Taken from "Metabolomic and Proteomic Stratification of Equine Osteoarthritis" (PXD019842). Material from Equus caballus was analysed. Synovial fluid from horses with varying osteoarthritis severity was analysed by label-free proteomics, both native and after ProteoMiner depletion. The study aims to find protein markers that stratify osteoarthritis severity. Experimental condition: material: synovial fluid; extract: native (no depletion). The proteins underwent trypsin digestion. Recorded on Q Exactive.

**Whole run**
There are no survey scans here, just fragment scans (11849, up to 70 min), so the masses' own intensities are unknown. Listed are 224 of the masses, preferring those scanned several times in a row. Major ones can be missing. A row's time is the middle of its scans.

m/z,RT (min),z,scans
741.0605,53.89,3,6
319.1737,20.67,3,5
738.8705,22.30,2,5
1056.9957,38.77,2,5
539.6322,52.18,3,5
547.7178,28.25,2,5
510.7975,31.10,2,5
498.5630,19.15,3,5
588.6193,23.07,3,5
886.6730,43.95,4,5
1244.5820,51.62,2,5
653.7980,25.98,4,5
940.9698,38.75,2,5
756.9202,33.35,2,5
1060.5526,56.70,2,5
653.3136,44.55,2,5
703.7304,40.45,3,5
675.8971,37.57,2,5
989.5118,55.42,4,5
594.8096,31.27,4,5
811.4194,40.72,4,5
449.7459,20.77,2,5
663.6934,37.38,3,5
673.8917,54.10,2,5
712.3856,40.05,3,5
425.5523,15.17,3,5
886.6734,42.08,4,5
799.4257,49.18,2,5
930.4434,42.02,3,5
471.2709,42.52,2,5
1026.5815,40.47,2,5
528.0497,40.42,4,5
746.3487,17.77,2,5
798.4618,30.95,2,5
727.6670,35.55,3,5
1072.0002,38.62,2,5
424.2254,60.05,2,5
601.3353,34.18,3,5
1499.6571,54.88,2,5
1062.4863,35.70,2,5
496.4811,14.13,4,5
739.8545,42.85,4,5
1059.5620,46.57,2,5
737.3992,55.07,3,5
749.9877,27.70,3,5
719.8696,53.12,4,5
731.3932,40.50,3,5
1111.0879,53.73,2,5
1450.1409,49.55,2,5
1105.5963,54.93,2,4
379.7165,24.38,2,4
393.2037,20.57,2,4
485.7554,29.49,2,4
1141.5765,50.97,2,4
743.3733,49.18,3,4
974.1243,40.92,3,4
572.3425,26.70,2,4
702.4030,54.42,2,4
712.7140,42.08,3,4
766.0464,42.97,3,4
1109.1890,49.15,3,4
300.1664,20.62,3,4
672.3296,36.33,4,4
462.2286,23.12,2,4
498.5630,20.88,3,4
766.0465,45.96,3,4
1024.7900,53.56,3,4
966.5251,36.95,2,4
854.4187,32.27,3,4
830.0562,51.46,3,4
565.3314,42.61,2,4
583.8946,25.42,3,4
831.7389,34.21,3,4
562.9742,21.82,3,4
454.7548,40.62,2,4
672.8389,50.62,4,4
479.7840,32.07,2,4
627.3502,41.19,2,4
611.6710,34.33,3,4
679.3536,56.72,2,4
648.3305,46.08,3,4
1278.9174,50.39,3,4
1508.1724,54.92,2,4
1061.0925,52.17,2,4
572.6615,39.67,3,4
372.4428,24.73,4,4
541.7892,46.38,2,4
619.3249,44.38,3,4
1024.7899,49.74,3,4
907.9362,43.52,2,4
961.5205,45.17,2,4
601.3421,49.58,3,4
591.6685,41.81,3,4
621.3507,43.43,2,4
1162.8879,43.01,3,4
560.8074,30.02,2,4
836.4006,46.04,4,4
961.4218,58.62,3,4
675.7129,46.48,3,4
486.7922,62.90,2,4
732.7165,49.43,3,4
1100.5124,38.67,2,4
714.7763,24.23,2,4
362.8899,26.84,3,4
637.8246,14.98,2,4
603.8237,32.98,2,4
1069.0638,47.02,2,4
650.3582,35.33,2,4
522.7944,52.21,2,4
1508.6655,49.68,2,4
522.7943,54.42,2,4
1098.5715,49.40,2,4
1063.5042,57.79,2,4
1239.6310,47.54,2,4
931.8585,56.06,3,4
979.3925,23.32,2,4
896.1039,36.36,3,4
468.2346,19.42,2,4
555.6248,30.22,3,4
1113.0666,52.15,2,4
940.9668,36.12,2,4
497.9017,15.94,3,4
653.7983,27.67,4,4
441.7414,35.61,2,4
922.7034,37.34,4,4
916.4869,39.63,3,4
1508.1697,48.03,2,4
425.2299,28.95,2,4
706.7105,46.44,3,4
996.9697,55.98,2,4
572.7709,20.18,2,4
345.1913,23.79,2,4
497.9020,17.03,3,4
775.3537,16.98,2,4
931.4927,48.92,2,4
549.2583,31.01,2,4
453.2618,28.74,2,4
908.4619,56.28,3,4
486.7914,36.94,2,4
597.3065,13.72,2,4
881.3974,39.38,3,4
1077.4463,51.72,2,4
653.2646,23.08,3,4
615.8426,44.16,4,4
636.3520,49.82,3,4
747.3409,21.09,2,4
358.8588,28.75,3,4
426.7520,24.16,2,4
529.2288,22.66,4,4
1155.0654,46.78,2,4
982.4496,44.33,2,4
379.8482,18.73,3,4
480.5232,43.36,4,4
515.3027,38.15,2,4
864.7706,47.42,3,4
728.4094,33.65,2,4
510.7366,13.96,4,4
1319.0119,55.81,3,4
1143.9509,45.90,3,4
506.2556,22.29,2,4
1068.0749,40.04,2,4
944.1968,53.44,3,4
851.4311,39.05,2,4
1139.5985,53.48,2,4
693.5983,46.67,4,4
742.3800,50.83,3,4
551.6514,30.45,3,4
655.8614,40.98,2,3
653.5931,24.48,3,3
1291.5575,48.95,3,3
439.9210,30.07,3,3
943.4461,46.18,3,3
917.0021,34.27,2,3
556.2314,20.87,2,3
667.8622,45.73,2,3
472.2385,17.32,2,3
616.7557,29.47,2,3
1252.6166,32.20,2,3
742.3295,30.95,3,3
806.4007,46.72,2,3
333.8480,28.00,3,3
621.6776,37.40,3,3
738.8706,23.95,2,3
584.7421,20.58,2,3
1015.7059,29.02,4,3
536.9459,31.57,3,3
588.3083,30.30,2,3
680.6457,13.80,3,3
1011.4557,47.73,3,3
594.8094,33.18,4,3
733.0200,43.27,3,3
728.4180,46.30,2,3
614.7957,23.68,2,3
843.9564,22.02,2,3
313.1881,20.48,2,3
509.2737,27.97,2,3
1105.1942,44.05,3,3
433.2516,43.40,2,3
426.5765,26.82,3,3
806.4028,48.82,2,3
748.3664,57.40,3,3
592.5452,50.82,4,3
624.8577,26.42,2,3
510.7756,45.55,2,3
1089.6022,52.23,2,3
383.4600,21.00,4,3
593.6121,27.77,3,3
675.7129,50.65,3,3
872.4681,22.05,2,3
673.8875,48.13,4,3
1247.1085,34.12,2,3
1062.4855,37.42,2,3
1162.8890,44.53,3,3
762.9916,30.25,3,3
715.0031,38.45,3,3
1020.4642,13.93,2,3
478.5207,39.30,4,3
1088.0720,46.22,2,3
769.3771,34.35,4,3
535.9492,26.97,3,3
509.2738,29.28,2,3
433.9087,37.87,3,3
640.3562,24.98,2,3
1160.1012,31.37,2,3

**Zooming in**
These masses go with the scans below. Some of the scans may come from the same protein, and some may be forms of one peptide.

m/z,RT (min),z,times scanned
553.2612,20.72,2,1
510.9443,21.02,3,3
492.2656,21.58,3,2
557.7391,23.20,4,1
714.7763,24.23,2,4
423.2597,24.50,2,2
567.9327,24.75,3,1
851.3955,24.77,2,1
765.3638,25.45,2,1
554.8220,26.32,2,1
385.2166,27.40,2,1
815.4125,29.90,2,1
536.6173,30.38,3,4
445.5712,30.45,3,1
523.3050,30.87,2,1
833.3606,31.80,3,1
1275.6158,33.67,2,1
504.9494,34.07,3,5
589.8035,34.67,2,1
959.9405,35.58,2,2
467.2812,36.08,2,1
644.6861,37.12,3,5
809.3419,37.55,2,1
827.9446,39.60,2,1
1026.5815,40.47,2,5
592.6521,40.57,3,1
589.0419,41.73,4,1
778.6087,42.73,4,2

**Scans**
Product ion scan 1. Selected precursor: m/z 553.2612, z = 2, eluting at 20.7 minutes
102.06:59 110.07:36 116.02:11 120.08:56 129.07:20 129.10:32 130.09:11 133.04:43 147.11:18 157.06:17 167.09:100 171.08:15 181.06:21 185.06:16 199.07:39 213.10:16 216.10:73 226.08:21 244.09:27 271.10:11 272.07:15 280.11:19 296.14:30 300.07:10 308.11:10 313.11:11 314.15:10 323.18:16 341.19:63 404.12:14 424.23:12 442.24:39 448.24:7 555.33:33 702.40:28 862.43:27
Peaks accounted for:
147.11,y1 +K
341.19,y2 +H[+57.0215]
442.24,y3 +T
555.33,y4 +L
702.40,y5 +F
862.43,y6 +C[+57.0215]
244.09,b2 +NE
404.12,b3 +C[+57.0215]
129.10,y1-H2O
130.09,y1-NH3
323.18,y2-H2O
424.23,y3-H2O
226.08,b2-H2O
216.10,a2
280.11,int. C[+57.0215]F-CO
296.14,int. TH[+57.0215]
308.11,int. C[+57.0215]F
102.06,immonium E
110.07,immonium H
120.08,immonium F
133.04,immonium C(cam)
ID: NEC[+57.0215]FLTH[+57.0215]K
Confidence: 90%

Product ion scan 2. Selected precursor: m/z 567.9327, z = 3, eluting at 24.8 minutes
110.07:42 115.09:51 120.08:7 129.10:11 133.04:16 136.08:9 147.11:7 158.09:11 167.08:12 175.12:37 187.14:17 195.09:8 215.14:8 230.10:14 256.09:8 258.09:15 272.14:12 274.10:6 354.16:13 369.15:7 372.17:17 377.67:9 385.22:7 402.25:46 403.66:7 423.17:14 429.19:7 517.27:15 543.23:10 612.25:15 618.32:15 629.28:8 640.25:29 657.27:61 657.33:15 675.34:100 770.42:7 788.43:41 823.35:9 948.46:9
Peaks accounted for:
175.12,y1 +R
402.25,y3 +LN
517.27,y4 +D
618.32,y5 +T
675.34,y6 +G
788.43,y7 +I
948.46,y8 +C[+57.0215]
372.17,b3 +SFH
429.19,b4 +G
543.23,b5 +N
657.27,b6 +N
377.67,b7 2+ +P
158.09,y1-NH3
272.14,y2-NH3
385.22,y3-NH3
657.33,y6-H2O
770.42,y7-H2O
354.16,b3-H2O
640.25,b6-NH3
369.15,b7-NH3 2+
629.28,a6
195.09,int. HG
230.10,int. PC[+57.0215]-CO
256.09,int. GTD-H2O
258.09,int. PC[+57.0215]
274.10,int. GTD
423.17,int. HGNN
110.07,immonium H
120.08,immonium F
133.04,immonium C(cam)
ID: SFHGNNPC[+57.0215]IGTDLNR
Confidence: 99%

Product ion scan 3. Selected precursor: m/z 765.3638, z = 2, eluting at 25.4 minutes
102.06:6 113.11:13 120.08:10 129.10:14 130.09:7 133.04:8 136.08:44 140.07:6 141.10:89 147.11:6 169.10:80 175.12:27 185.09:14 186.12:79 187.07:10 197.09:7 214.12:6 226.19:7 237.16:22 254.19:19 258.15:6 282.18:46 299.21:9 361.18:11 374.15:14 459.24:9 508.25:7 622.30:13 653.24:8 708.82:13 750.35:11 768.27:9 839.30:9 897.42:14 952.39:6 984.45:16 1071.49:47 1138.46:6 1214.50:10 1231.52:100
Peaks accounted for:
175.12,y1 +R
361.18,y3 +GE
508.25,y4 +F
622.30,y5 +N
750.35,y6 +Q
897.42,y7 +F
984.45,y8 +S
1071.49,y9 +S
1231.52,y10 +C[+57.0215]
708.82,y11 2+ +K[+57.0215]
299.21,b2 +LK[+57.0215]
459.24,b3 +C[+57.0215]
1214.50,y10-NH3
282.18,b2-NH3
187.07,int. GE
102.06,immonium E
120.08,immonium F
133.04,immonium C(cam)
ID: LK[+57.0215]C[+57.0215]SSFQNFGER
Confidence: 80%
Other contenders: [+57.0215]-LKC[+57.0215]SSFQNFGER (confidence 5%)

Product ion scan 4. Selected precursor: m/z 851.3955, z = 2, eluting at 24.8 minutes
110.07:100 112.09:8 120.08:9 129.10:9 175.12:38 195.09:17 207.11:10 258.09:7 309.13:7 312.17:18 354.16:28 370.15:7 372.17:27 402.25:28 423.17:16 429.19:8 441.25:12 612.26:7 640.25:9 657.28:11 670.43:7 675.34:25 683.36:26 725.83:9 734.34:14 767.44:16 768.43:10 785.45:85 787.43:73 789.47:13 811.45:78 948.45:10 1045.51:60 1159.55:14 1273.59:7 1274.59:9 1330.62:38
The same neutral mass as scan 2, in a different charge state and at about the same time. The peaks in common include that scan's b3, b4, b6, y1, y3, y6 and y8.
Peaks accounted for:
175.12,y1 +R
402.25,y3 +LN
675.34,y6 +GTD
948.45,y8 +C[+57.0215]I
1045.51,y9 +P
1159.55,y10 +N
1273.59,y11 +N
1330.62,y12 +G
734.34,y13 2+ +H
372.17,b3 +SFH
429.19,b4 +G
657.28,b6 +NN
725.83,y13-NH3 2+
354.16,b3-H2O
640.25,b6-NH3
207.11,a2
195.09,int. HG
258.09,int. PC[+57.0215]
309.13,int. HGN
423.17,int. HGNN
110.07,immonium H
112.09,immonium R-NH3
120.08,immonium F
1274.59,y11 13C
ID: SFHGNNPC[+57.0215]IGTDLNR
Confidence: 99%

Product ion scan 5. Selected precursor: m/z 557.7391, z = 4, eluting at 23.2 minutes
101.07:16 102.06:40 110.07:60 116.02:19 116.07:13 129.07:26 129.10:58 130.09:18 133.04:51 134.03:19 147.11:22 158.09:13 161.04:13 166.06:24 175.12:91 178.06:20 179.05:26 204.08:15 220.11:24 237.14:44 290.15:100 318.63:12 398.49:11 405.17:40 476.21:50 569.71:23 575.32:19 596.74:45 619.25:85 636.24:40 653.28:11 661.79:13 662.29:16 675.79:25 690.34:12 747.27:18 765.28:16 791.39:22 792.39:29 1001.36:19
Peaks accounted for:
175.12,y1 +R
290.15,y2 +D
405.17,y3 +D
476.21,y4 +A
636.24,y5 +C[+57.0215]
318.63,y5 2+
765.28,y6 +E
237.14,b2 +VH
675.79,b10 2+
158.09,y1-NH3
747.27,y6-H2O
102.06,immonium E
110.07,immonium H
133.04,immonium C(cam)
ID: VHK[+114.0317]EC[+57.0215]C[+57.0215]HGDLLEC[+57.0215]ADDR
Confidence: 80%

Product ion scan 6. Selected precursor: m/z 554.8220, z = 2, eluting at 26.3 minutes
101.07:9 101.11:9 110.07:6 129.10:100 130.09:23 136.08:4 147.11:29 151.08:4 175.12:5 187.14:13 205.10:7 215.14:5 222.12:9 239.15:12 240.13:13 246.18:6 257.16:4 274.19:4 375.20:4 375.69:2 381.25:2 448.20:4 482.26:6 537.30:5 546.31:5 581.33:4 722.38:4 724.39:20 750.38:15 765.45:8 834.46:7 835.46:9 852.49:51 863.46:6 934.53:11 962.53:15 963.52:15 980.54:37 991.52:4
Peaks accounted for:
147.11,y1 +K
246.18,y2 +V
581.33,y5 +AE[+21.9819]L
765.45,y7 +AL
852.49,y8 +S
980.54,y9 +Q
257.16,b2 +KQ
750.38,b7
375.69,b7 2+
863.46,b8 +L
962.53,b9 +V
129.10,y1-H2O
130.09,y1-NH3
835.46,y8-NH3
963.52,y9-NH3
482.26,y9-NH3 2+
239.15,b2-H2O
240.13,b2-NH3
101.11,a1
722.38,a7
934.53,a9
546.31,precursor-NH3 2+
101.07,immonium Q
ID: KQSALAELVK with a sodium ion in place of a proton (+21.982 Da); the site is not settled
Confidence: 90%

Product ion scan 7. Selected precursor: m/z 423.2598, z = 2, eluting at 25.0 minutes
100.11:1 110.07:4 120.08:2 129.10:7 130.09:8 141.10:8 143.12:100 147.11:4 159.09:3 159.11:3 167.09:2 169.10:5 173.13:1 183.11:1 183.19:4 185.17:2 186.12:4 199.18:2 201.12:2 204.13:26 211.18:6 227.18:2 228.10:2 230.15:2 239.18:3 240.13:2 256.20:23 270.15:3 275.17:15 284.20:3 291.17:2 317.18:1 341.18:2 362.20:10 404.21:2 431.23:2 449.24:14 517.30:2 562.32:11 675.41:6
Peaks accounted for:
147.11,y1 +K
275.17,y2 +Q
362.20,y3 +S
449.24,y4 +S
562.32,y5 +I
227.18,b2 +LL
284.20,b3 +G
129.10,y1-H2O
130.09,y1-NH3
431.23,y4-H2O
199.18,a2
256.20,a3
ID: LLGISSQK
Confidence: 98%

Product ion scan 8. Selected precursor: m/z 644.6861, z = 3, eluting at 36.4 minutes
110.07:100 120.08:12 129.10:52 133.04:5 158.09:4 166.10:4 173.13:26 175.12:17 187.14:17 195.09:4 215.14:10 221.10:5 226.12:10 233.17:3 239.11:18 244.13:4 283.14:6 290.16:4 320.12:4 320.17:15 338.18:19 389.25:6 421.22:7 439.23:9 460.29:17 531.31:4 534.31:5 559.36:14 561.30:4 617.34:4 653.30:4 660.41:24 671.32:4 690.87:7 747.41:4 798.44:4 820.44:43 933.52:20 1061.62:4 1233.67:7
Peaks accounted for:
175.12,y1 +R
389.25,y3 +TL
460.29,y4 +A
559.36,y5 +V
660.41,y6 +T
820.44,y7 +C[+57.0215]
933.52,y8 +L
1061.62,y9 +K
531.31,y9 2+
1233.67,y11 +GD
617.34,y11 2+
690.87,y12 2+ +F
747.41,y13 2+ +L
338.18,b3 +SLH
439.23,b4 +T
158.09,y1-NH3
320.17,b3-H2O
421.22,b4-H2O
534.31,b5-H2O
173.13,a2
187.14,int. TL-CO
215.14,int. TL
221.10,int. HT-H2O
239.11,int. HT
244.13,int. DK
320.12,int. FGD
110.07,immonium H
120.08,immonium F
133.04,immonium C(cam)
ID: SLHTLFGDKLC[+57.0215]TVATLR
Confidence: 99%

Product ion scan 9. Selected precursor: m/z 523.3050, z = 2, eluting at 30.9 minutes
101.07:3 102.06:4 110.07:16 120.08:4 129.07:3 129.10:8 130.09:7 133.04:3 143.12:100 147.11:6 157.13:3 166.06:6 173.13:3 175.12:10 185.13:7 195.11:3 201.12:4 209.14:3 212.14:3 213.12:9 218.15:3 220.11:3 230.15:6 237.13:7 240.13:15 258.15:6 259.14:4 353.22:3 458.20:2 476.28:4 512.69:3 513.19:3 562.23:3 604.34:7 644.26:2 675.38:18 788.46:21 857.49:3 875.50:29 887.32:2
Peaks accounted for:
175.12,y1 +R
476.28,y4 +SLT
604.34,y5 +Q
675.38,y6 +A
788.46,y7 +L
875.50,y8 +S
258.15,b2 +[+57.0215]-IS
259.14,y2-NH3
857.49,y8-H2O
240.13,b2-H2O
353.22,b3-H2O
143.12,a1
230.15,a2
157.13,int. LA-CO
173.13,int. SL-CO
185.13,int. LA
201.12,int. SL
101.07,immonium Q
ID: [+57.0215]-ISLAQSLTR
Confidence: 85%

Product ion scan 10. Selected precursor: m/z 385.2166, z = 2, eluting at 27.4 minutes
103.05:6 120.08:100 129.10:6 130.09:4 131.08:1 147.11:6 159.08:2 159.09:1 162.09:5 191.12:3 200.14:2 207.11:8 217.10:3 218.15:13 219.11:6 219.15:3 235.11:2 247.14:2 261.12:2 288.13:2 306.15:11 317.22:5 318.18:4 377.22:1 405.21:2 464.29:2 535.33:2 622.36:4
Peaks accounted for:
147.11,y1 +K
218.15,y2 +A
317.22,y3 +V
464.29,y4 +F
535.33,y5 +A
622.36,y6 +S
235.11,b2 +FS
306.15,b3 +A
129.10,y1-H2O
130.09,y1-NH3
200.14,y2-H2O
217.10,b2-H2O
288.13,b3-H2O
207.11,a2
131.08,int. SA-CO
159.08,int. SA
191.12,int. AF-CO
219.11,int. AF
219.15,int. FV-CO
247.14,int. FV
318.18,int. AFV
405.21,int. SAFV
120.08,immonium F
ID: FSAFVAK
Confidence: 99%

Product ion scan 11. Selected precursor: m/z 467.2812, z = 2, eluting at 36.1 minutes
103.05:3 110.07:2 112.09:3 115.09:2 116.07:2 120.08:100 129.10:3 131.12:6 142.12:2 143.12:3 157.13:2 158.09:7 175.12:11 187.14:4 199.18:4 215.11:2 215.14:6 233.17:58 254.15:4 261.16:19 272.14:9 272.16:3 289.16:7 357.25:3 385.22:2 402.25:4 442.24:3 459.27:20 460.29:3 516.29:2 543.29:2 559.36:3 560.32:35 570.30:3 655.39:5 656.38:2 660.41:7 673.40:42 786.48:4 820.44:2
Peaks accounted for: none
ID: none found

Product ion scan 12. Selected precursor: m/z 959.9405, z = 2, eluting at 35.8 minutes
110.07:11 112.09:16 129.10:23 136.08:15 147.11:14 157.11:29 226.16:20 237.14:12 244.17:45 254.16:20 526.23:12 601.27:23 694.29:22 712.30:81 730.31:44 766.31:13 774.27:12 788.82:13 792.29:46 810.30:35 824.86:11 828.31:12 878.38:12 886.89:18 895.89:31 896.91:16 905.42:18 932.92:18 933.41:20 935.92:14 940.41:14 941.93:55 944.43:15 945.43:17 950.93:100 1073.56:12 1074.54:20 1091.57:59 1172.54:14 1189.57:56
Peaks accounted for:
147.11,y1 +K
244.17,y2 +P
730.31,y6
254.16,b2 +RP
1074.54,b9
1189.57,b10 +D
788.82,b13 2+ +E[+37.9469]GY
886.89,b15 2+ +VP
129.10,y1-H2O
226.16,y2-H2O
712.30,y6-H2O
828.31,y7-NH3
940.41,y8-H2O
237.14,b2-NH3
944.43,b8-NH3
1172.54,b10-NH3
878.38,b15-NH3 2+
950.93,precursor-H2O 2+
112.09,immonium R-NH3
136.08,immonium Y
945.43,b8-NH3 13C
ID: RPC[+57.0215]FSALELDEGYVPK, carrying a calcium ion in place of two protons (+37.947 Da) at an undetermined site
Confidence: 40%

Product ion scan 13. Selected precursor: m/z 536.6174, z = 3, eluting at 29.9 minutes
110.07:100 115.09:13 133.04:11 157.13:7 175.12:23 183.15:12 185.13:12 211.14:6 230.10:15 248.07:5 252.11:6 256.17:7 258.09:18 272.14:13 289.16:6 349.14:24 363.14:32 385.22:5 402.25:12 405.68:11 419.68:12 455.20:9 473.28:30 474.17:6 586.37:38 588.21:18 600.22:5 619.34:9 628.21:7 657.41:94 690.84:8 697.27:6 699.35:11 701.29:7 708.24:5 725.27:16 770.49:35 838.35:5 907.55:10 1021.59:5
Peaks accounted for:
175.12,y1 +R
289.16,y2 +N
402.25,y3 +L
473.28,y4 +A
586.37,y5 +L
657.41,y6 +A
770.49,y7 +L
907.55,y8 +H
1021.59,y9 +N
619.34,y11 2+ +SE
699.35,y12 2+ +C[+57.0215]
211.14,b2 +LP
701.29,b6
838.35,b7 +H
419.68,b7 2+
272.14,y2-NH3
385.22,y3-NH3
690.84,y12-NH3 2+
183.15,a2
157.13,int. LA-CO
185.13,int. LA
230.10,int. PC[+57.0215]-CO
248.07,int. C[+57.0215]S
252.11,int. NH
256.17,int. ALA
258.09,int. PC[+57.0215]
474.17,int. PC[+57.0215]SE
588.21,int. PC[+57.0215]SEN
725.27,int. PC[+57.0215]SENH
110.07,immonium H
133.04,immonium C(cam)
ID: LPC[+57.0215]SENHLALALNR
Confidence: 99%

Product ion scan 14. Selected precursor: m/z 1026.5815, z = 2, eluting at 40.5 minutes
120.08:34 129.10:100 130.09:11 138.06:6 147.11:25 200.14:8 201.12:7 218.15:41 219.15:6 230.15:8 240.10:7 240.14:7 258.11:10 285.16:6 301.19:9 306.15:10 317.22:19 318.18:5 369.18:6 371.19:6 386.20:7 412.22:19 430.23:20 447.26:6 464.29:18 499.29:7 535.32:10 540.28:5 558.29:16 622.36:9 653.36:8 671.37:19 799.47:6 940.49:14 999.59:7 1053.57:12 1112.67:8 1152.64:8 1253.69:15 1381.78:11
Against scan 10, this peptide measures about 1282.73 Da heavier. Recurring here: scan 10's y1, y2, y3, y4, y5 and y6.
Peaks accounted for:
147.11,y1 +K
218.15,y2 +A
317.22,y3 +V
464.29,y4 +F
535.32,y5 +A
622.36,y6 +S
940.49,y9 +GNF
1053.57,y10 +L
1152.64,y11 +V
1253.69,y12 +T
1381.78,y13 +K
301.19,b3 +ATK
430.23,b4 +E
558.29,b5 +Q
671.37,b6 +L
799.47,b7 +K
999.59,b9 +TV
1112.67,b10 +L
129.10,y1-H2O
130.09,y1-NH3
200.14,y2-H2O
201.12,y2-NH3
447.26,y4-NH3
412.22,b4-H2O
540.28,b5-H2O
653.36,b6-H2O
230.15,int. TK
240.10,int. EQ-H2O
258.11,int. EQ
285.16,int. LGN
306.15,int. FSA
318.18,int. AFV
371.19,int. EQL
386.20,int. KEQ
499.29,int. KEQL
120.08,immonium F
ID: ATKEQLKTVLGNFSAFVAK
Confidence: 99%

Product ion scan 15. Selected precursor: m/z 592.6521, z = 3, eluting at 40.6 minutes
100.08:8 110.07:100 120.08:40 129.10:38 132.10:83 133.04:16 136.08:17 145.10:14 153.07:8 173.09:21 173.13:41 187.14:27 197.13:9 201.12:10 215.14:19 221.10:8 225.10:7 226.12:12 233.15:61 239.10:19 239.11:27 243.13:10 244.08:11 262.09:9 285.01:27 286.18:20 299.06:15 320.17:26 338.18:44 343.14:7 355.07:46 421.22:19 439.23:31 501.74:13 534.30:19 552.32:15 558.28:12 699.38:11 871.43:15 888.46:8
Compared with scan 8, this peptide measures about 156.10 Da lighter. Shared peaks include scan 8's b3 and b4. Moved by the same mass: scan 8's y3 to 233.15 (y2 here).
Peaks accounted for:
132.10,y1 +L
233.15,y2 +T
201.12,b2 +SL
338.18,b3 +H
439.23,b4 +T
552.32,b5 +L
699.38,b6 +F
871.43,b8 +GD
215.14,y2-H2O
286.18,y3-H2O
320.17,b3-H2O
421.22,b4-H2O
534.30,b5-H2O
173.13,a2
145.10,int. AT-CO
173.09,int. AT
221.10,int. HT-H2O
239.11,int. HT
244.08,int. C[+57.0215]T-H2O
262.09,int. C[+57.0215]T
110.07,immonium H
120.08,immonium F
133.04,immonium C(cam)
ID: SLHTLFGDKLC[+57.0215]TVATL
Confidence: 99%

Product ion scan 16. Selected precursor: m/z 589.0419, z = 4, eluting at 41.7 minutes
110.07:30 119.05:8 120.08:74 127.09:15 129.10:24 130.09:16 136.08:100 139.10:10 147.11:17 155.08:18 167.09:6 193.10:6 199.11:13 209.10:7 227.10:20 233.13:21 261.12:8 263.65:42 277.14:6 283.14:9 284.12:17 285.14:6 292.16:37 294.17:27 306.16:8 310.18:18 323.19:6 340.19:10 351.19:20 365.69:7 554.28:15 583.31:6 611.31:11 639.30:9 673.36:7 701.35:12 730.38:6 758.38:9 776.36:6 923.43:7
Peaks accounted for:
147.11,y1 +K
310.18,y2 +Y
639.30,y5 +AEE
776.36,y6 +H
923.43,y7 +F
351.19,b2 +[+57.0215]-RH
611.31,b4 +PY
306.16,b4 2+
758.38,b5 +F
129.10,y1-H2O
130.09,y1-NH3
167.09,b2-H2O 2+
323.19,a2
583.31,a4
730.38,a5
127.09,int. GP-CO
155.08,int. GP
199.11,int. PE-CO
209.10,int. HA
227.10,int. PE
233.13,int. PY-CO
261.12,int. PY
284.12,int. GPE
285.14,int. FH
340.19,int. PEL
110.07,immonium H
120.08,immonium F
136.08,immonium Y
ID: [+57.0215]-RHPYFYGPELLFHAEEYK
Confidence: 15%
Other contenders: RH[+57.0215]PYFYGPELLFHAEEYK (confidence 10%); RHPYFYGPE[+57.0215]LLFHAEEYK (confidence 5%)

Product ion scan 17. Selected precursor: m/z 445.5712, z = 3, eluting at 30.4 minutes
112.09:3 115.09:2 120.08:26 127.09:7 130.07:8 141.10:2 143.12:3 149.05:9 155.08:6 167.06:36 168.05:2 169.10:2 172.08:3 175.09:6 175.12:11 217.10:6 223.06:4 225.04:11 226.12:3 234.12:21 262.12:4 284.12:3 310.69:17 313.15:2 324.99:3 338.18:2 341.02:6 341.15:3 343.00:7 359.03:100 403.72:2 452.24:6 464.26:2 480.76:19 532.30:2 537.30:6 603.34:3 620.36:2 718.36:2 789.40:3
Peaks accounted for:
175.12,y1 +R
620.36,y5
310.69,y5 2+
403.72,y7 2+ +AD
452.24,y8 2+ +P
480.76,y9 2+ +G
537.30,y10 2+ +I
262.12,b2 +NF
532.30,y4-NH3
603.34,y5-NH3
718.36,y6-NH3
789.40,y7-NH3
234.12,a2
226.12,int. GPA
284.12,int. PAD
341.15,int. GPAD
112.09,immonium R-NH3
120.08,immonium F
ID: NFIGPADAAFRR
Confidence: 99%

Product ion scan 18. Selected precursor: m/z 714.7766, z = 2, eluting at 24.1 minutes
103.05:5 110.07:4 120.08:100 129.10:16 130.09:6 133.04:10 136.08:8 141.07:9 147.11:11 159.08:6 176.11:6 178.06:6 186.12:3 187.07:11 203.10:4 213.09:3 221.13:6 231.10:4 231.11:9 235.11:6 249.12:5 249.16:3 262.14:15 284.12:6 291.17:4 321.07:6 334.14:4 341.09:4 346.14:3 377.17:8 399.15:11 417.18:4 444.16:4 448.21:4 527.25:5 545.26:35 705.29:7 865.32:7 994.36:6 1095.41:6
Peaks accounted for:
147.11,y1 +K
262.14,y2 +D
377.17,y3 +D
448.21,y4 +A
545.26,y5 +P
705.29,y6 +C[+57.0215]
865.32,y7 +C[+57.0215]
994.36,y8 +E
1095.41,y9 +T
187.07,b2 +AD
334.14,b3 +F
129.10,y1-H2O
130.09,y1-NH3
527.25,y5-H2O
159.08,a2
203.10,int. TE-CO
213.09,int. TE-H2O
221.13,int. FT-CO
231.10,int. TE
231.11,int. FT-H2O
249.12,int. FT
284.12,int. PAD
321.07,int. C[+57.0215]C[+57.0215]
399.15,int. PADD
444.16,int. C[+57.0215]PAD
120.08,immonium F
133.04,immonium C(cam)
ID: ADFTEC[+57.0215]C[+57.0215]PADDK
Confidence: 99%

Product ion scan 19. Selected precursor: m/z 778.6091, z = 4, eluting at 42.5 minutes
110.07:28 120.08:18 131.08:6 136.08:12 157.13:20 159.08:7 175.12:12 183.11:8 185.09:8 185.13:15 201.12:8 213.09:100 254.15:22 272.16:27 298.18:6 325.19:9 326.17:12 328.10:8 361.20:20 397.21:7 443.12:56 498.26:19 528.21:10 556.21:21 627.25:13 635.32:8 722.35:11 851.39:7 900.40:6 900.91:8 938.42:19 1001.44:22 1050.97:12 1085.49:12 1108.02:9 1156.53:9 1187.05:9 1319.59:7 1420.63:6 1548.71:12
Peaks accounted for:
175.12,y1 +R
361.20,y2 +W
498.26,y3 +H
635.32,y4 +H
722.35,y5 +S
851.39,y6 +E
938.42,y7 +S
1085.49,y8 +F
1156.53,y9 +A
1319.59,y10 +Y
1420.63,y11 +T
1548.71,y13 +GA
900.40,y15 2+ +NH
1001.44,y17 2+ +SD
1050.97,y18 2+ +V
328.10,b3 +C[+39.9949]SP
443.12,b4 +D
556.21,b5 +L
627.25,b6 +A
528.21,a5
131.08,int. SA-CO
157.13,int. LA-CO
159.08,int. SA
183.11,int. LS-H2O
185.09,int. SP
185.13,int. LA
201.12,int. LS
213.09,int. PD
254.15,int. ALS-H2O
272.16,int. ALS
326.17,int. PDL
397.21,int. PDLA
110.07,immonium H
120.08,immonium F
136.08,immonium Y
900.91,y15 2+ 13C
ID: C[+39.9949]SPDLALSALVSDNHGATYAFSESHHWR
Confidence: 70%

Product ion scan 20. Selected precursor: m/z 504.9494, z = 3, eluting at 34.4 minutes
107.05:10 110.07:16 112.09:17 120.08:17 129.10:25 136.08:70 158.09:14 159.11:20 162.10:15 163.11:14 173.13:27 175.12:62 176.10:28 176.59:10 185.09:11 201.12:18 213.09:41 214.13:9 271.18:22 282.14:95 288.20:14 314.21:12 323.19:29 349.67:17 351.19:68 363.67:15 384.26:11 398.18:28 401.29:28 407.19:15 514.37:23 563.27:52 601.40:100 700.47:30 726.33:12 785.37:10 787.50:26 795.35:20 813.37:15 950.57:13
Peaks accounted for:
175.12,y1 +R
288.20,y2 +L
401.29,y3 +L
514.37,y4 +L
601.40,y5 +S
700.47,y6 +V
787.50,y7 +S
950.57,y8 +Y
214.13,b1 +[+57.0215]-R
351.19,b2 +H
176.10,b2 2+
563.27,b4 +PD
282.14,b4 2+
726.33,b5 +Y
363.67,b5 2+
813.37,b6 +S
407.19,b6 2+
158.09,y1-NH3
271.18,y2-NH3
384.26,y3-NH3
795.35,b6-H2O
398.18,b6-H2O 2+
323.19,a2
785.37,a6
173.13,int. SL-CO
185.09,int. PD-CO
201.12,int. SL
213.09,int. PD
314.21,int. SLL
110.07,immonium H
112.09,immonium R-NH3
136.08,immonium Y
ID: [+57.0215]-RHPDYSVSLLLR
Confidence: 90%

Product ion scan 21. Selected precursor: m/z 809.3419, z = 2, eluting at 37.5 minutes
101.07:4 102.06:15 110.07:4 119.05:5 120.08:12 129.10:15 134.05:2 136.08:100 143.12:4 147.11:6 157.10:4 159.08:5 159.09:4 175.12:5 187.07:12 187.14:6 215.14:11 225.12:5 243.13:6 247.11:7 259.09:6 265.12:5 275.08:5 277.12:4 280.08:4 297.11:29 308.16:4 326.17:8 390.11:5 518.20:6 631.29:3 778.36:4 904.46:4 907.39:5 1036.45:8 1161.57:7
Peaks accounted for:
134.05,y1 +D
297.11,y2 +Y
518.20,b4
631.29,b5 +L
778.36,b6 +F
907.39,b7 +E
1036.45,b8 +E
129.10,int. VG-CO
157.10,int. VG
159.08,int. GE-CO
187.07,int. GE
259.09,int. EE
275.08,int. NC[+57.0215]
277.12,int. FE
390.11,int. NC[+57.0215]D
102.06,immonium E
120.08,immonium F
136.08,immonium Y
ID: KNC[+57.0215]DLFEEVGEYD
Confidence: 99%

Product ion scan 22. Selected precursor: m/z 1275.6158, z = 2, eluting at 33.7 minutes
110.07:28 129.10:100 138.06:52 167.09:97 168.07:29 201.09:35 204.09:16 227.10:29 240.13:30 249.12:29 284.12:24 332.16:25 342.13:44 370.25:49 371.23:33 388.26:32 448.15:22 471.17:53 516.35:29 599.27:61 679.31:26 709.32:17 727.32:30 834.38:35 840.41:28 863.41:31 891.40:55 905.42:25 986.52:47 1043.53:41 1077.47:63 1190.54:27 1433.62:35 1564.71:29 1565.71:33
Peaks accounted for:
388.26,y3 +QIK
516.35,y4 +K
986.52,y8
201.09,b2 +AE
834.38,b7
905.42,b8 +A
1077.47,b9 +D[+57.0215]
1190.54,b10 +I
1564.71,b13 +C[+57.0215]TL
129.10,y1-H2O
370.25,y3-H2O
371.23,y3-NH3
284.12,b3-H2O
679.31,b6-H2O
1433.62,b12-H2O
342.13,int. PED
471.17,int. PEDE
599.27,int. PEDEK
727.32,int. PEDEKQ
110.07,immonium H
1565.71,b13 13C
ID: AETFTFHAD[+57.0215]IC[+57.0215]TLPEDEKQIK
Confidence: 35%
Other contenders: AETFTFH[+57.0215]ADIC[+57.0215]TLPEDEKQIK (confidence 5%)

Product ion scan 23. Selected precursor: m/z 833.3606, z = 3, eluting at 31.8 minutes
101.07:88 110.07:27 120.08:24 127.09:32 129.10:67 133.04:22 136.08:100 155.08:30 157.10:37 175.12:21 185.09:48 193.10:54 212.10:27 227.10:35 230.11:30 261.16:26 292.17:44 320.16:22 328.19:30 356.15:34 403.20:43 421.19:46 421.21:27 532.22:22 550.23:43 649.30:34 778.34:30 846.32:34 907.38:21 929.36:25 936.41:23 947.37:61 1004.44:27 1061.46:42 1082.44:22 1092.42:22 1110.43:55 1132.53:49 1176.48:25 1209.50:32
Peaks accounted for:
261.16,y2 +NK
421.19,y3 +C[+57.0215]
550.23,y4 +E
649.30,y5 +V
778.34,y6 +E
907.38,y7 +E
1004.44,y8 +P
1061.46,y9 +G
1176.48,y10 +D
230.11,b2 +[+57.0215]-AT
846.32,b7
947.37,b8 +T
1110.43,b9 +Y
1209.50,b10 +V
129.10,y1-H2O
532.22,y4-H2O
212.10,b2-H2O
929.36,b8-H2O
1092.42,b9-H2O
101.07,a1
1082.44,a9
127.09,int. GP-CO
155.08,int. GP
227.10,int. PE
328.19,int. VLD
356.15,int. PEE
110.07,immonium H
120.08,immonium F
133.04,immonium C(cam)
136.08,immonium Y
ID: [+57.0215]-ATFGC[+57.0215]HDTYVLDGPEEVEC[+57.0215]NK
Confidence: 65%
Other contenders: ATFGC[+57.0215]H[+57.0215]DTYVLDGPEEVEC[+57.0215]NK (confidence 5%)

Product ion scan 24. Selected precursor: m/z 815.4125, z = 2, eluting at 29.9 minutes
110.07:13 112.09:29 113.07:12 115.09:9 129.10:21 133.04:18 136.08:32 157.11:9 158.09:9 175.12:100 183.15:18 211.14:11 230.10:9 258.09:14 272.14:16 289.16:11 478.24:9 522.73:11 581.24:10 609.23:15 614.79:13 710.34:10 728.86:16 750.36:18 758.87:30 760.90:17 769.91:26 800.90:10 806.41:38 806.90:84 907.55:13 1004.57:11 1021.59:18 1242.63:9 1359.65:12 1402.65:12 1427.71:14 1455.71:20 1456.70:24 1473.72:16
Relative to scan 13, this peptide measures about 21.98 Da heavier. Shared peaks include scan 13's b2, y1, y2, y8 and y9. Shifted by that mass, divided by the ion's charge: that scan's y12 2+ to 710.34.
Peaks accounted for:
175.12,y1 +R
289.16,y2 +N
907.55,y8
1021.59,y9 +N
710.34,y12 2+ +C[+57.0215]SE[+21.9819]
758.87,y13 2+ +P
211.14,b2 +LP
609.23,b5 +C[+57.0215]SE[+21.9819]
522.73,b9 2+
614.79,b11 2+ +LA
1455.71,b13 +LN
157.11,y1-H2O
158.09,y1-NH3
272.14,y2-NH3
1004.57,y9-NH3
1242.63,y11-NH3
1402.65,y12-NH3
750.36,y13-NH3 2+
183.15,a2
581.24,a5
1427.71,a13
806.41,precursor-H2O 2+
806.90,precursor-NH3 2+
230.10,int. PC[+57.0215]-CO
258.09,int. PC[+57.0215]
110.07,immonium H
112.09,immonium R-NH3
133.04,immonium C(cam)
1456.70,b13 13C
ID: LPC[+57.0215]SENHLALALNR with a sodium ion in place of a proton (+21.982 Da); the site is not settled
Confidence: 90%

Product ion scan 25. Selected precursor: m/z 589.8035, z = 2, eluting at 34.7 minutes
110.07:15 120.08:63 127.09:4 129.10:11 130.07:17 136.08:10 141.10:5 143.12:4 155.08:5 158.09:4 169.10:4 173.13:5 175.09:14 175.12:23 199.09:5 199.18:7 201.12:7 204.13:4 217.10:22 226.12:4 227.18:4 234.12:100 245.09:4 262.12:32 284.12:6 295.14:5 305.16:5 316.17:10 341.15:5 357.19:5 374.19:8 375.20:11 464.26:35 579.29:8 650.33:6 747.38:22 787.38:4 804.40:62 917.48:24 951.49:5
Relative to scan 17, this peptide measures about 156.10 Da lighter. The peaks in common include scan 17's b2 and y1. Shifted by that mass, divided by the ion's charge: that scan's y5 to 464.26 (y4 here), y8 2+ to 374.19 (y7 2+ here).
Peaks accounted for:
175.12,y1 +R
464.26,y4 +AAF
579.29,y5 +D
650.33,y6 +A
747.38,y7 +P
374.19,y7 2+
804.40,y8 +G
917.48,y9 +I
262.12,b2 +NF
375.20,b3 +I
158.09,y1-NH3
305.16,y2-NH3
787.38,y8-NH3
245.09,b2-NH3
357.19,b3-H2O
234.12,a2
127.09,int. GP-CO
141.10,int. PA-CO
155.08,int. GP
169.10,int. PA
226.12,int. GPA
284.12,int. PAD
341.15,int. GPAD
120.08,immonium F
ID: NFIGPADAAFR
Confidence: 99%

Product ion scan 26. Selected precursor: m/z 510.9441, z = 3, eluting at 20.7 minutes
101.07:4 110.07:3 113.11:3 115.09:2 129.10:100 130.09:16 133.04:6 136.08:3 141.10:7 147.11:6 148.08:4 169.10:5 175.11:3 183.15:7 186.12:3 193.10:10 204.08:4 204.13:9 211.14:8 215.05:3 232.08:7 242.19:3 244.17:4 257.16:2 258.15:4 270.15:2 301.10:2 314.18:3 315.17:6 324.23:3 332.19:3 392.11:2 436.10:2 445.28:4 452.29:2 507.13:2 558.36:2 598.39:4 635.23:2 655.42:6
Peaks accounted for: none
ID: unassigned

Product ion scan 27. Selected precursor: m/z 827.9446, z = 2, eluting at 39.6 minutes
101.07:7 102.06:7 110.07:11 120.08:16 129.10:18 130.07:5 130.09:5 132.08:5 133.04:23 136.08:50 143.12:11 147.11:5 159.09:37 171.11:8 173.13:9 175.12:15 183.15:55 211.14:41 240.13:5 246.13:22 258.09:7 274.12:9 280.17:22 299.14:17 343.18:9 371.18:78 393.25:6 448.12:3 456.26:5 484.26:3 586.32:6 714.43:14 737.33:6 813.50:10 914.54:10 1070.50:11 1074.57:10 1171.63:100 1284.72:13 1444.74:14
Peaks accounted for:
175.12,y1 +R
714.43,y7
813.50,y8 +V
914.54,y9 +T
1074.57,y10 +C[+57.0215]
1171.63,y11 +P
586.32,y11 2+
1284.72,y12 +L
1444.74,y13 +C[+57.0215]
211.14,b2 +PI
371.18,b3 +C[+57.0215]
484.26,b4 +L
183.15,a2
343.18,a3
456.26,a4
246.13,int. IC[+57.0215]-CO
258.09,int. PC[+57.0215]
274.12,int. IC[+57.0215]
133.04,immonium C(cam)
ID: PIC[+57.0215]LPC[+57.0215]TVGANLALR
Confidence: 99%

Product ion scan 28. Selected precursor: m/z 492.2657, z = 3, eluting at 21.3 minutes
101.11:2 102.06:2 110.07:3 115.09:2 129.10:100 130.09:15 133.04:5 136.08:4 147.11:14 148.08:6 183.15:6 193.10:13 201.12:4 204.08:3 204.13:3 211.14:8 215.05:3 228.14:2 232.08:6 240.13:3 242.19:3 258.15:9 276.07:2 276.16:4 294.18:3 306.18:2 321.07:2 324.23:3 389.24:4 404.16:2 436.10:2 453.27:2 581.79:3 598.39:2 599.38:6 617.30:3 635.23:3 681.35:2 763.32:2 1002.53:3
Peaks accounted for:
147.11,y1 +K
276.16,y2 +Q[+0.9840]
389.24,y3 +L
599.38,y5 +PL
1002.53,y8 +C[+57.0215]DK
581.79,y9 2+ +C[+57.0215]
617.30,y10 2+ +A
681.35,y11 2+ +K
242.19,b2 +LK
129.10,y1-H2O
130.09,y1-NH3
258.15,y2-H2O
324.23,int. PLL
404.16,int. C[+57.0215]DK
436.10,int. C[+57.0215]C[+57.0215]D
453.27,int. PLLQ[+0.9840]
101.11,immonium K
133.04,immonium C(cam)
ID: LKAC[+57.0215]C[+57.0215]DKPLLQ[+0.9840]K
Confidence: 99%

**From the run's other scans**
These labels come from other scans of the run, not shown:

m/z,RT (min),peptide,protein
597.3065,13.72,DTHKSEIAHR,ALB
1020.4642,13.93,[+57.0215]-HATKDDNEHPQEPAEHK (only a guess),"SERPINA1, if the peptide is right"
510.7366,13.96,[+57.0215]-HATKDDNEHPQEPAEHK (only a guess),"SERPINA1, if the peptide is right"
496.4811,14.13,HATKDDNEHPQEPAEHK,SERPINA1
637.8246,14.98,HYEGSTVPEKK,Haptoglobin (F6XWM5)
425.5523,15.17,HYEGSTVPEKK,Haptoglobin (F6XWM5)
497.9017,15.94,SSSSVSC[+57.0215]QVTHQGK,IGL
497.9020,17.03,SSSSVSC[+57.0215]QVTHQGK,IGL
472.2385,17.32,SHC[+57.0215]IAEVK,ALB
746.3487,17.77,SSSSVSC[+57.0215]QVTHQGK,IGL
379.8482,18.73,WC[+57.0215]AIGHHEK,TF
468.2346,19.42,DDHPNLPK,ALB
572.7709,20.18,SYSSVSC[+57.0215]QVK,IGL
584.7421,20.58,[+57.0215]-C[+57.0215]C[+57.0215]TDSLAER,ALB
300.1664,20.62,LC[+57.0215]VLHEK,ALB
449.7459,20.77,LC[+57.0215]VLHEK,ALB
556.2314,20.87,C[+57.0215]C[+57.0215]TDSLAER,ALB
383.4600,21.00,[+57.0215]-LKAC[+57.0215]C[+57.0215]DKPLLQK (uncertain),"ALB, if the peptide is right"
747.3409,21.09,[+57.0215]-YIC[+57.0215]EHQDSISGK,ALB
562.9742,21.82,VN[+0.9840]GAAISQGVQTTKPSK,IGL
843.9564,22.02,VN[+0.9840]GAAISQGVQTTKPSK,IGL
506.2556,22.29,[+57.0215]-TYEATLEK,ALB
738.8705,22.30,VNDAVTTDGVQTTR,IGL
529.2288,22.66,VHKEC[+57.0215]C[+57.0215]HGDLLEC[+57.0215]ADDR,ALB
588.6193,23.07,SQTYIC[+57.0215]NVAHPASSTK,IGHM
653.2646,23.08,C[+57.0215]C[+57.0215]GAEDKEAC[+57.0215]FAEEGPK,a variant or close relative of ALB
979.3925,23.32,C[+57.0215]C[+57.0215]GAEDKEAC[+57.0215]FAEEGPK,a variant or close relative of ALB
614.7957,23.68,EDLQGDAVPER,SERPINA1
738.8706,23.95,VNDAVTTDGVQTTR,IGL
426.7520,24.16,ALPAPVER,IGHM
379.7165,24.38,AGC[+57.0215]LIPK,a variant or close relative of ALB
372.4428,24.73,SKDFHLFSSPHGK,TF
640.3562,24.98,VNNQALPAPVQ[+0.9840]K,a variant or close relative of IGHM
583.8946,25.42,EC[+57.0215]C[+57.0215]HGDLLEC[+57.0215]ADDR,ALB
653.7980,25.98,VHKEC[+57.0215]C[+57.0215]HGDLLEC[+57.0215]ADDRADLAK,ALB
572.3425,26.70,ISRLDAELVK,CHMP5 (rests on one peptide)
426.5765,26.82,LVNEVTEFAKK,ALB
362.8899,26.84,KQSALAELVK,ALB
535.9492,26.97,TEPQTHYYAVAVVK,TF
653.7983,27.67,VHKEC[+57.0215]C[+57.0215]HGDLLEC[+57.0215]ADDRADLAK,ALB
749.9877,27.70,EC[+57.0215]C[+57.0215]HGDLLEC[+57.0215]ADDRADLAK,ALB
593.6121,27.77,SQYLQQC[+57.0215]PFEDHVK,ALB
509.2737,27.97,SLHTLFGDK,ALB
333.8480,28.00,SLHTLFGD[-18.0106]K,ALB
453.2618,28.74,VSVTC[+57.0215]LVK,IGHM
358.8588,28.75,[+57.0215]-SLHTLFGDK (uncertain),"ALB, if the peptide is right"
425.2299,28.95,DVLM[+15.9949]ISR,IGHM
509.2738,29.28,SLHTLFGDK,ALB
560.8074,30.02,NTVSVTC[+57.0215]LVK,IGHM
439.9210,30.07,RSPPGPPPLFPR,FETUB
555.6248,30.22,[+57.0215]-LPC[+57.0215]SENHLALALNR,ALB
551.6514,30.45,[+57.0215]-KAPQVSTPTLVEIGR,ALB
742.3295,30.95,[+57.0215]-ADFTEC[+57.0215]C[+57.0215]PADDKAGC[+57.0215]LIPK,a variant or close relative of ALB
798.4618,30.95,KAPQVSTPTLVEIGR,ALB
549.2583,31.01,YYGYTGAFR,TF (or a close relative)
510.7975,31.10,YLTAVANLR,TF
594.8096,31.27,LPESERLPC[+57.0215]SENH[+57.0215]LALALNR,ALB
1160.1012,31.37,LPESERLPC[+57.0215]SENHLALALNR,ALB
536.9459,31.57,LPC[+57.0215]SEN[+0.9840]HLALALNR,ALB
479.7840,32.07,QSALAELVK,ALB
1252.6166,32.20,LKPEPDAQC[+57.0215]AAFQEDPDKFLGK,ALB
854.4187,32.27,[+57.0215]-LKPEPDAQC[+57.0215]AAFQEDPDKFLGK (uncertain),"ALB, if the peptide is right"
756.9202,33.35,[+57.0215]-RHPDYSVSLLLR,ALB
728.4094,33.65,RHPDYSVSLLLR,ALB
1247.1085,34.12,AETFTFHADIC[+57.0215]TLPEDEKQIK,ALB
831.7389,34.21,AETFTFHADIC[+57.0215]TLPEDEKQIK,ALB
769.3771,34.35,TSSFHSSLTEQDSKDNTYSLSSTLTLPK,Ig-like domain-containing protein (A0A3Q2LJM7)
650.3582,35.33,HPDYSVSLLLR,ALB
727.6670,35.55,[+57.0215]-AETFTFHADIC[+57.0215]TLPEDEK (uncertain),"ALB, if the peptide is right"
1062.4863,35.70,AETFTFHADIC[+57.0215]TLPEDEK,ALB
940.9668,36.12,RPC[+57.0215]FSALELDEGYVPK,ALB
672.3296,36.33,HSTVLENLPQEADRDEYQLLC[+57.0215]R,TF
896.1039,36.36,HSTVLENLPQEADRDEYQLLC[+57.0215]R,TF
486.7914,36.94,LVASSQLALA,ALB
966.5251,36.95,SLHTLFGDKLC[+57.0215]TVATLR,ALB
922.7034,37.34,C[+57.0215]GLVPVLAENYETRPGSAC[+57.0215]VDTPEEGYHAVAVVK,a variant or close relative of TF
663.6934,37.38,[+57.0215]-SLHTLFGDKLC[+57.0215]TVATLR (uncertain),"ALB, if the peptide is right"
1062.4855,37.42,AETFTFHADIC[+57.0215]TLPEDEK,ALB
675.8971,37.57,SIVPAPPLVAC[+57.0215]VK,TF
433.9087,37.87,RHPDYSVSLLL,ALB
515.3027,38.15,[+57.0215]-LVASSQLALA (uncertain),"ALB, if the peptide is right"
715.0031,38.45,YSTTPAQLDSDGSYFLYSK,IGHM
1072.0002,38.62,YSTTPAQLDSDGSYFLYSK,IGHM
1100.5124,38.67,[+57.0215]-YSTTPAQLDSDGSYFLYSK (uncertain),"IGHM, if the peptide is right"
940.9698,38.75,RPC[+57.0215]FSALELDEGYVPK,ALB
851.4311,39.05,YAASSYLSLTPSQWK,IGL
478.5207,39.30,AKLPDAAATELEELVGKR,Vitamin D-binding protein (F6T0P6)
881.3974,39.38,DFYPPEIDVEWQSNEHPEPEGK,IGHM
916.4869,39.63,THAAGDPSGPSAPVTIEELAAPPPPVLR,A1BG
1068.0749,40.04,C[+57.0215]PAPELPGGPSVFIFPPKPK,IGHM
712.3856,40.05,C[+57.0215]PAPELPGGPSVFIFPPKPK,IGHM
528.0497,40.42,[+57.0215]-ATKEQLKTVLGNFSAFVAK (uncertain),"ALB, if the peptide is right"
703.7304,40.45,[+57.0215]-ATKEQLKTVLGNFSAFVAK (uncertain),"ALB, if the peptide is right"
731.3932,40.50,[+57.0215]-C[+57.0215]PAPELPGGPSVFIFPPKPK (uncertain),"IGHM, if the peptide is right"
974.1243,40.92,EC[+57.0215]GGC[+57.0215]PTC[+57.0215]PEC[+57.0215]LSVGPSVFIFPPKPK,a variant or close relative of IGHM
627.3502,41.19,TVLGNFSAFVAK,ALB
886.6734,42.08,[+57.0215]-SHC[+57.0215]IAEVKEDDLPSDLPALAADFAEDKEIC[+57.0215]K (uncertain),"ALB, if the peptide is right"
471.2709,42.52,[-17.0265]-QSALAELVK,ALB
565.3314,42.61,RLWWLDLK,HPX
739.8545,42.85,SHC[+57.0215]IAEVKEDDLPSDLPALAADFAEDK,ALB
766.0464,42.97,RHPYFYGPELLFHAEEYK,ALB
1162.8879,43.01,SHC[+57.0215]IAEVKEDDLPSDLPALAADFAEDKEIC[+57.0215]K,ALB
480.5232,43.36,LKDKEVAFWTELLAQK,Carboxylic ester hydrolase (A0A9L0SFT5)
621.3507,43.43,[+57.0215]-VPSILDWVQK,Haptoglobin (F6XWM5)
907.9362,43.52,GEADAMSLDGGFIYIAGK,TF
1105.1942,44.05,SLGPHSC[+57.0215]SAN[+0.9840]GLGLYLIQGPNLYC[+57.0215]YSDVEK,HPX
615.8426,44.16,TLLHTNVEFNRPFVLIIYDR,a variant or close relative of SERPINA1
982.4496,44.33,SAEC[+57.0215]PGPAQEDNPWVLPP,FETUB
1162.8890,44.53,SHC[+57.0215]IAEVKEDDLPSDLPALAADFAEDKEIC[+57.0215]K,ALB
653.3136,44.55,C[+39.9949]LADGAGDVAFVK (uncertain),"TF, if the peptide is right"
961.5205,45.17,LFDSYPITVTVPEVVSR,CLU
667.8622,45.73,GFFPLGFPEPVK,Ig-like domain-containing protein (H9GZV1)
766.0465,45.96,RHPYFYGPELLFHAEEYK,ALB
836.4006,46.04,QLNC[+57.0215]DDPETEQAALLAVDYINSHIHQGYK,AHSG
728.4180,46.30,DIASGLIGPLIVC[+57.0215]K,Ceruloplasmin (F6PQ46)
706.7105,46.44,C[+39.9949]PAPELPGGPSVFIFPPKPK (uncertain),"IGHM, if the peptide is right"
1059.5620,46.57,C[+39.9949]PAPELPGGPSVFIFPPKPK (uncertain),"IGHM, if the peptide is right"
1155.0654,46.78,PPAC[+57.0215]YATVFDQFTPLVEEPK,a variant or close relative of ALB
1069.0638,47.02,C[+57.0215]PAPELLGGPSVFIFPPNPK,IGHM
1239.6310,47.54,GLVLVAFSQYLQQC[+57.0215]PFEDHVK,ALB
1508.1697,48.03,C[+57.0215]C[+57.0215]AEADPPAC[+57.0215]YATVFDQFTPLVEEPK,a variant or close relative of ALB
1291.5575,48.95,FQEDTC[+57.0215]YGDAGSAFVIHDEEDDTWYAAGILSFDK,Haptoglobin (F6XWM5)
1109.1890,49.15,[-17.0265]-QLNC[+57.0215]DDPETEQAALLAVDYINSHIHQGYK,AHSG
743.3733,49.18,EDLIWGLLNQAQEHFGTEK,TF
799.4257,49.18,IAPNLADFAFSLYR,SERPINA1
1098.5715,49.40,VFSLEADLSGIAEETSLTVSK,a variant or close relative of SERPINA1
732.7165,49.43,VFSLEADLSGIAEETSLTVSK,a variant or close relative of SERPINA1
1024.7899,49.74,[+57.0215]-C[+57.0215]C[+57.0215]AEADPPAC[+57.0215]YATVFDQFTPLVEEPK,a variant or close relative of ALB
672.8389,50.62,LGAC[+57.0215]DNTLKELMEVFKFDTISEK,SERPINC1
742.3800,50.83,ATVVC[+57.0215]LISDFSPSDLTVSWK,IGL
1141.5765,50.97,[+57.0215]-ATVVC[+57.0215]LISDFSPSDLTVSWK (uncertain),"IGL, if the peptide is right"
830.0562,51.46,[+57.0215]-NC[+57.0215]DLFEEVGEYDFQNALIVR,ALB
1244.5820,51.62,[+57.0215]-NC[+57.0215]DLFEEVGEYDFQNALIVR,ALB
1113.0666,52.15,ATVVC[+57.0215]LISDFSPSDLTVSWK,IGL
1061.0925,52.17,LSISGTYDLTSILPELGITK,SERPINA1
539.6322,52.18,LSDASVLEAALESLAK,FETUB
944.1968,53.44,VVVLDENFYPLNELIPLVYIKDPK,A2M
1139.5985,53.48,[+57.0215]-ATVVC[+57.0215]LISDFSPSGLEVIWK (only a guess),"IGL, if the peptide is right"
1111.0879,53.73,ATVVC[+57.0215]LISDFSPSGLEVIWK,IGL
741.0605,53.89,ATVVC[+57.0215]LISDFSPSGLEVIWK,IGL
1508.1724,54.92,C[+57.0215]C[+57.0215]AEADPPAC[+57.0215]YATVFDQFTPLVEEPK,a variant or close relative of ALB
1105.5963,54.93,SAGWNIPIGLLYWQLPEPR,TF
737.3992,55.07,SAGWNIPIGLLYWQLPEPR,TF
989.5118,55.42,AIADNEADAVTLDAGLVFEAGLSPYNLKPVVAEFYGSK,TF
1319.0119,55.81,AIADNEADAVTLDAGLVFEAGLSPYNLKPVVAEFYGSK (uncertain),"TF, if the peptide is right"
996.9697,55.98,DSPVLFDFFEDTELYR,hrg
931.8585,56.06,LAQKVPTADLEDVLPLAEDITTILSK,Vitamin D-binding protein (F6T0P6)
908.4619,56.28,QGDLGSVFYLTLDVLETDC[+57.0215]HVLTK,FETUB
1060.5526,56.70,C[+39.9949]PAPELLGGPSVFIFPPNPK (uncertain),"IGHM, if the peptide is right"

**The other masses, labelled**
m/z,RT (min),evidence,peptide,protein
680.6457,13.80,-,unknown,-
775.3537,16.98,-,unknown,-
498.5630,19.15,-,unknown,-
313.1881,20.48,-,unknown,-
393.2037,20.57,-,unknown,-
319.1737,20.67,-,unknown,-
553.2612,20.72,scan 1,NEC[+57.0215]FLTH[+57.0215]K,ALB
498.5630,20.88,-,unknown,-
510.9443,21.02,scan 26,unknown,-
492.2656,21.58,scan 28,LKAC[+57.0215]C[+57.0215]DKPLLQ[+0.9840]K,ALB
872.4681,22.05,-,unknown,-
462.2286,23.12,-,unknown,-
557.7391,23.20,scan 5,VHK[+114.0317]EC[+57.0215]C[+57.0215]HGDLLEC[+57.0215]ADDR (uncertain),"ALB, if the peptide is right"
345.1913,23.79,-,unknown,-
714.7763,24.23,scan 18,ADFTEC[+57.0215]C[+57.0215]PADDK,ALB
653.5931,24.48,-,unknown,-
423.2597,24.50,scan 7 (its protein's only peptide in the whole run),LLGISSQK,LAMA2 (rests on one peptide)
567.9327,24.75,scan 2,SFHGNNPC[+57.0215]IGTDLNR,CPB2
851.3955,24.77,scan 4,SFHGNNPC[+57.0215]IGTDLNR,CPB2
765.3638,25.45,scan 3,LK[+57.0215]C[+57.0215]SSFQNFGER (site uncertain),ALB
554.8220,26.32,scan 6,KQSALAELVK + a sodium ion in place of a proton (+21.982 Da) (site open),ALB
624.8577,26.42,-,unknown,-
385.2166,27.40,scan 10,FSAFVAK,ALB
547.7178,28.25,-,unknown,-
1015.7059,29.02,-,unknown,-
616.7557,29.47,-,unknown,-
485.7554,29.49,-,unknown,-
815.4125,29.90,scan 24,LPC[+57.0215]SENHLALALNR + a sodium ion in place of a proton (+21.982 Da) (site open),ALB
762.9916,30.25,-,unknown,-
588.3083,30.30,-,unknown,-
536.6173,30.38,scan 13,LPC[+57.0215]SENHLALALNR,ALB
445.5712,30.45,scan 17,NFIGPADAAFRR,HPX
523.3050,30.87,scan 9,[+57.0215]-ISLAQSLTR,Complement C3 (A0A9L0RG95)
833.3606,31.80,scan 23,[+57.0215]-ATFGC[+57.0215]HDTYVLDGPEEVEC[+57.0215]NK (uncertain),"APOH, if the peptide is right"
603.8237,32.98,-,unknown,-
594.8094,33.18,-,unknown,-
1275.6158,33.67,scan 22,AETFTFHAD[+57.0215]IC[+57.0215]TLPEDEKQIK (only a guess),"ALB, if the peptide is right"
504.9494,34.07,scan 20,[+57.0215]-RHPDYSVSLLLR,ALB
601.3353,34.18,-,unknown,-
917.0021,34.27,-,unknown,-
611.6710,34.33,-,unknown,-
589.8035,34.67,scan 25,NFIGPADAAFR,HPX
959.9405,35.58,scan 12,RPC[+57.0215]FSALELDEGYVPK with a calcium ion in place of two protons (+37.947 Da) (unlocalised) (only a guess),"ALB, if the peptide is right"
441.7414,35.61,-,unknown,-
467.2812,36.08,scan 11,unknown,-
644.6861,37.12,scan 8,SLHTLFGDKLC[+57.0215]TVATLR,ALB
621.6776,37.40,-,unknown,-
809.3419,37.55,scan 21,KNC[+57.0215]DLFEEVGEYD,ALB
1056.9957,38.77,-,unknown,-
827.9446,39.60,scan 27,PIC[+57.0215]LPC[+57.0215]TVGANLALR,Complement C2 (A0A3Q2IDE0)
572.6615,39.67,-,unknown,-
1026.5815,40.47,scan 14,ATKEQLKTVLGNFSAFVAK,ALB
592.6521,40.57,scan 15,SLHTLFGDKLC[+57.0215]TVATL,ALB
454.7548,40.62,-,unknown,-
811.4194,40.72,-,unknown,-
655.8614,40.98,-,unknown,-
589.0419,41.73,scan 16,[+57.0215]-RHPYFYGPELLFHAEEYK (only a guess),"ALB, if the peptide is right"
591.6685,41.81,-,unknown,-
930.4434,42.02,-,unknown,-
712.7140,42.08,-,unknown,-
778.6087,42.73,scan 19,C[+39.9949]SPDLALSALVSDNHGATYAFSESHHWR (uncertain),"HPX, if the peptide is right"
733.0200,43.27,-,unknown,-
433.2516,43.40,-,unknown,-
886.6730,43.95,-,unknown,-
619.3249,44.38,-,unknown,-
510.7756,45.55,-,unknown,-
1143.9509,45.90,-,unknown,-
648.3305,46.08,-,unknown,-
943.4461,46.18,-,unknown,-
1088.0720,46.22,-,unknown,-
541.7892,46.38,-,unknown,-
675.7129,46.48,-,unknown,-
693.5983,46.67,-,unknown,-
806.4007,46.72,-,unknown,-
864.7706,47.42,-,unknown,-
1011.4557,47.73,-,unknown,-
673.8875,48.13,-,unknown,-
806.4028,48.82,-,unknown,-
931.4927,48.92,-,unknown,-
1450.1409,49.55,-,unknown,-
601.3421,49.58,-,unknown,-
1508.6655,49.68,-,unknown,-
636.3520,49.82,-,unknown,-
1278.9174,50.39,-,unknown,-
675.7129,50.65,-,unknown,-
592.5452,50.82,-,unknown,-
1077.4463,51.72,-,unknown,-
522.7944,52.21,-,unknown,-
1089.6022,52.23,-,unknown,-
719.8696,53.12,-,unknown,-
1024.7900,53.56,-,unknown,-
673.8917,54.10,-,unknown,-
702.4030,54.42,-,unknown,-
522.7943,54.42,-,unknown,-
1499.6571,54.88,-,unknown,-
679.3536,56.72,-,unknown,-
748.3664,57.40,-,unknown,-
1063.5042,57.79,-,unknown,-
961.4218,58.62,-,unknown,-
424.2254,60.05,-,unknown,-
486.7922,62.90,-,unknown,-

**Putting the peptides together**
- Scans 1, 3, 6, 8, 10, 13, 14, 15, 18, 20, 21, 24 and 28: 12 peptides of Albumin (ALB, P35747). These scans cover residues 89-105, 123-130, 186-197, 221-232, 298-309, 360-371, 413-425, 469-482, 548-557 and 562-580 of its 607 residues. Scans 5, 12, 16 and 22 may belong here too.
- Scans 17 and 25: 2 peptides of Hemopexin (HPX, F6X1I8). These scans cover residues 94-105 of its 462 residues. Scan 19 may belong here too.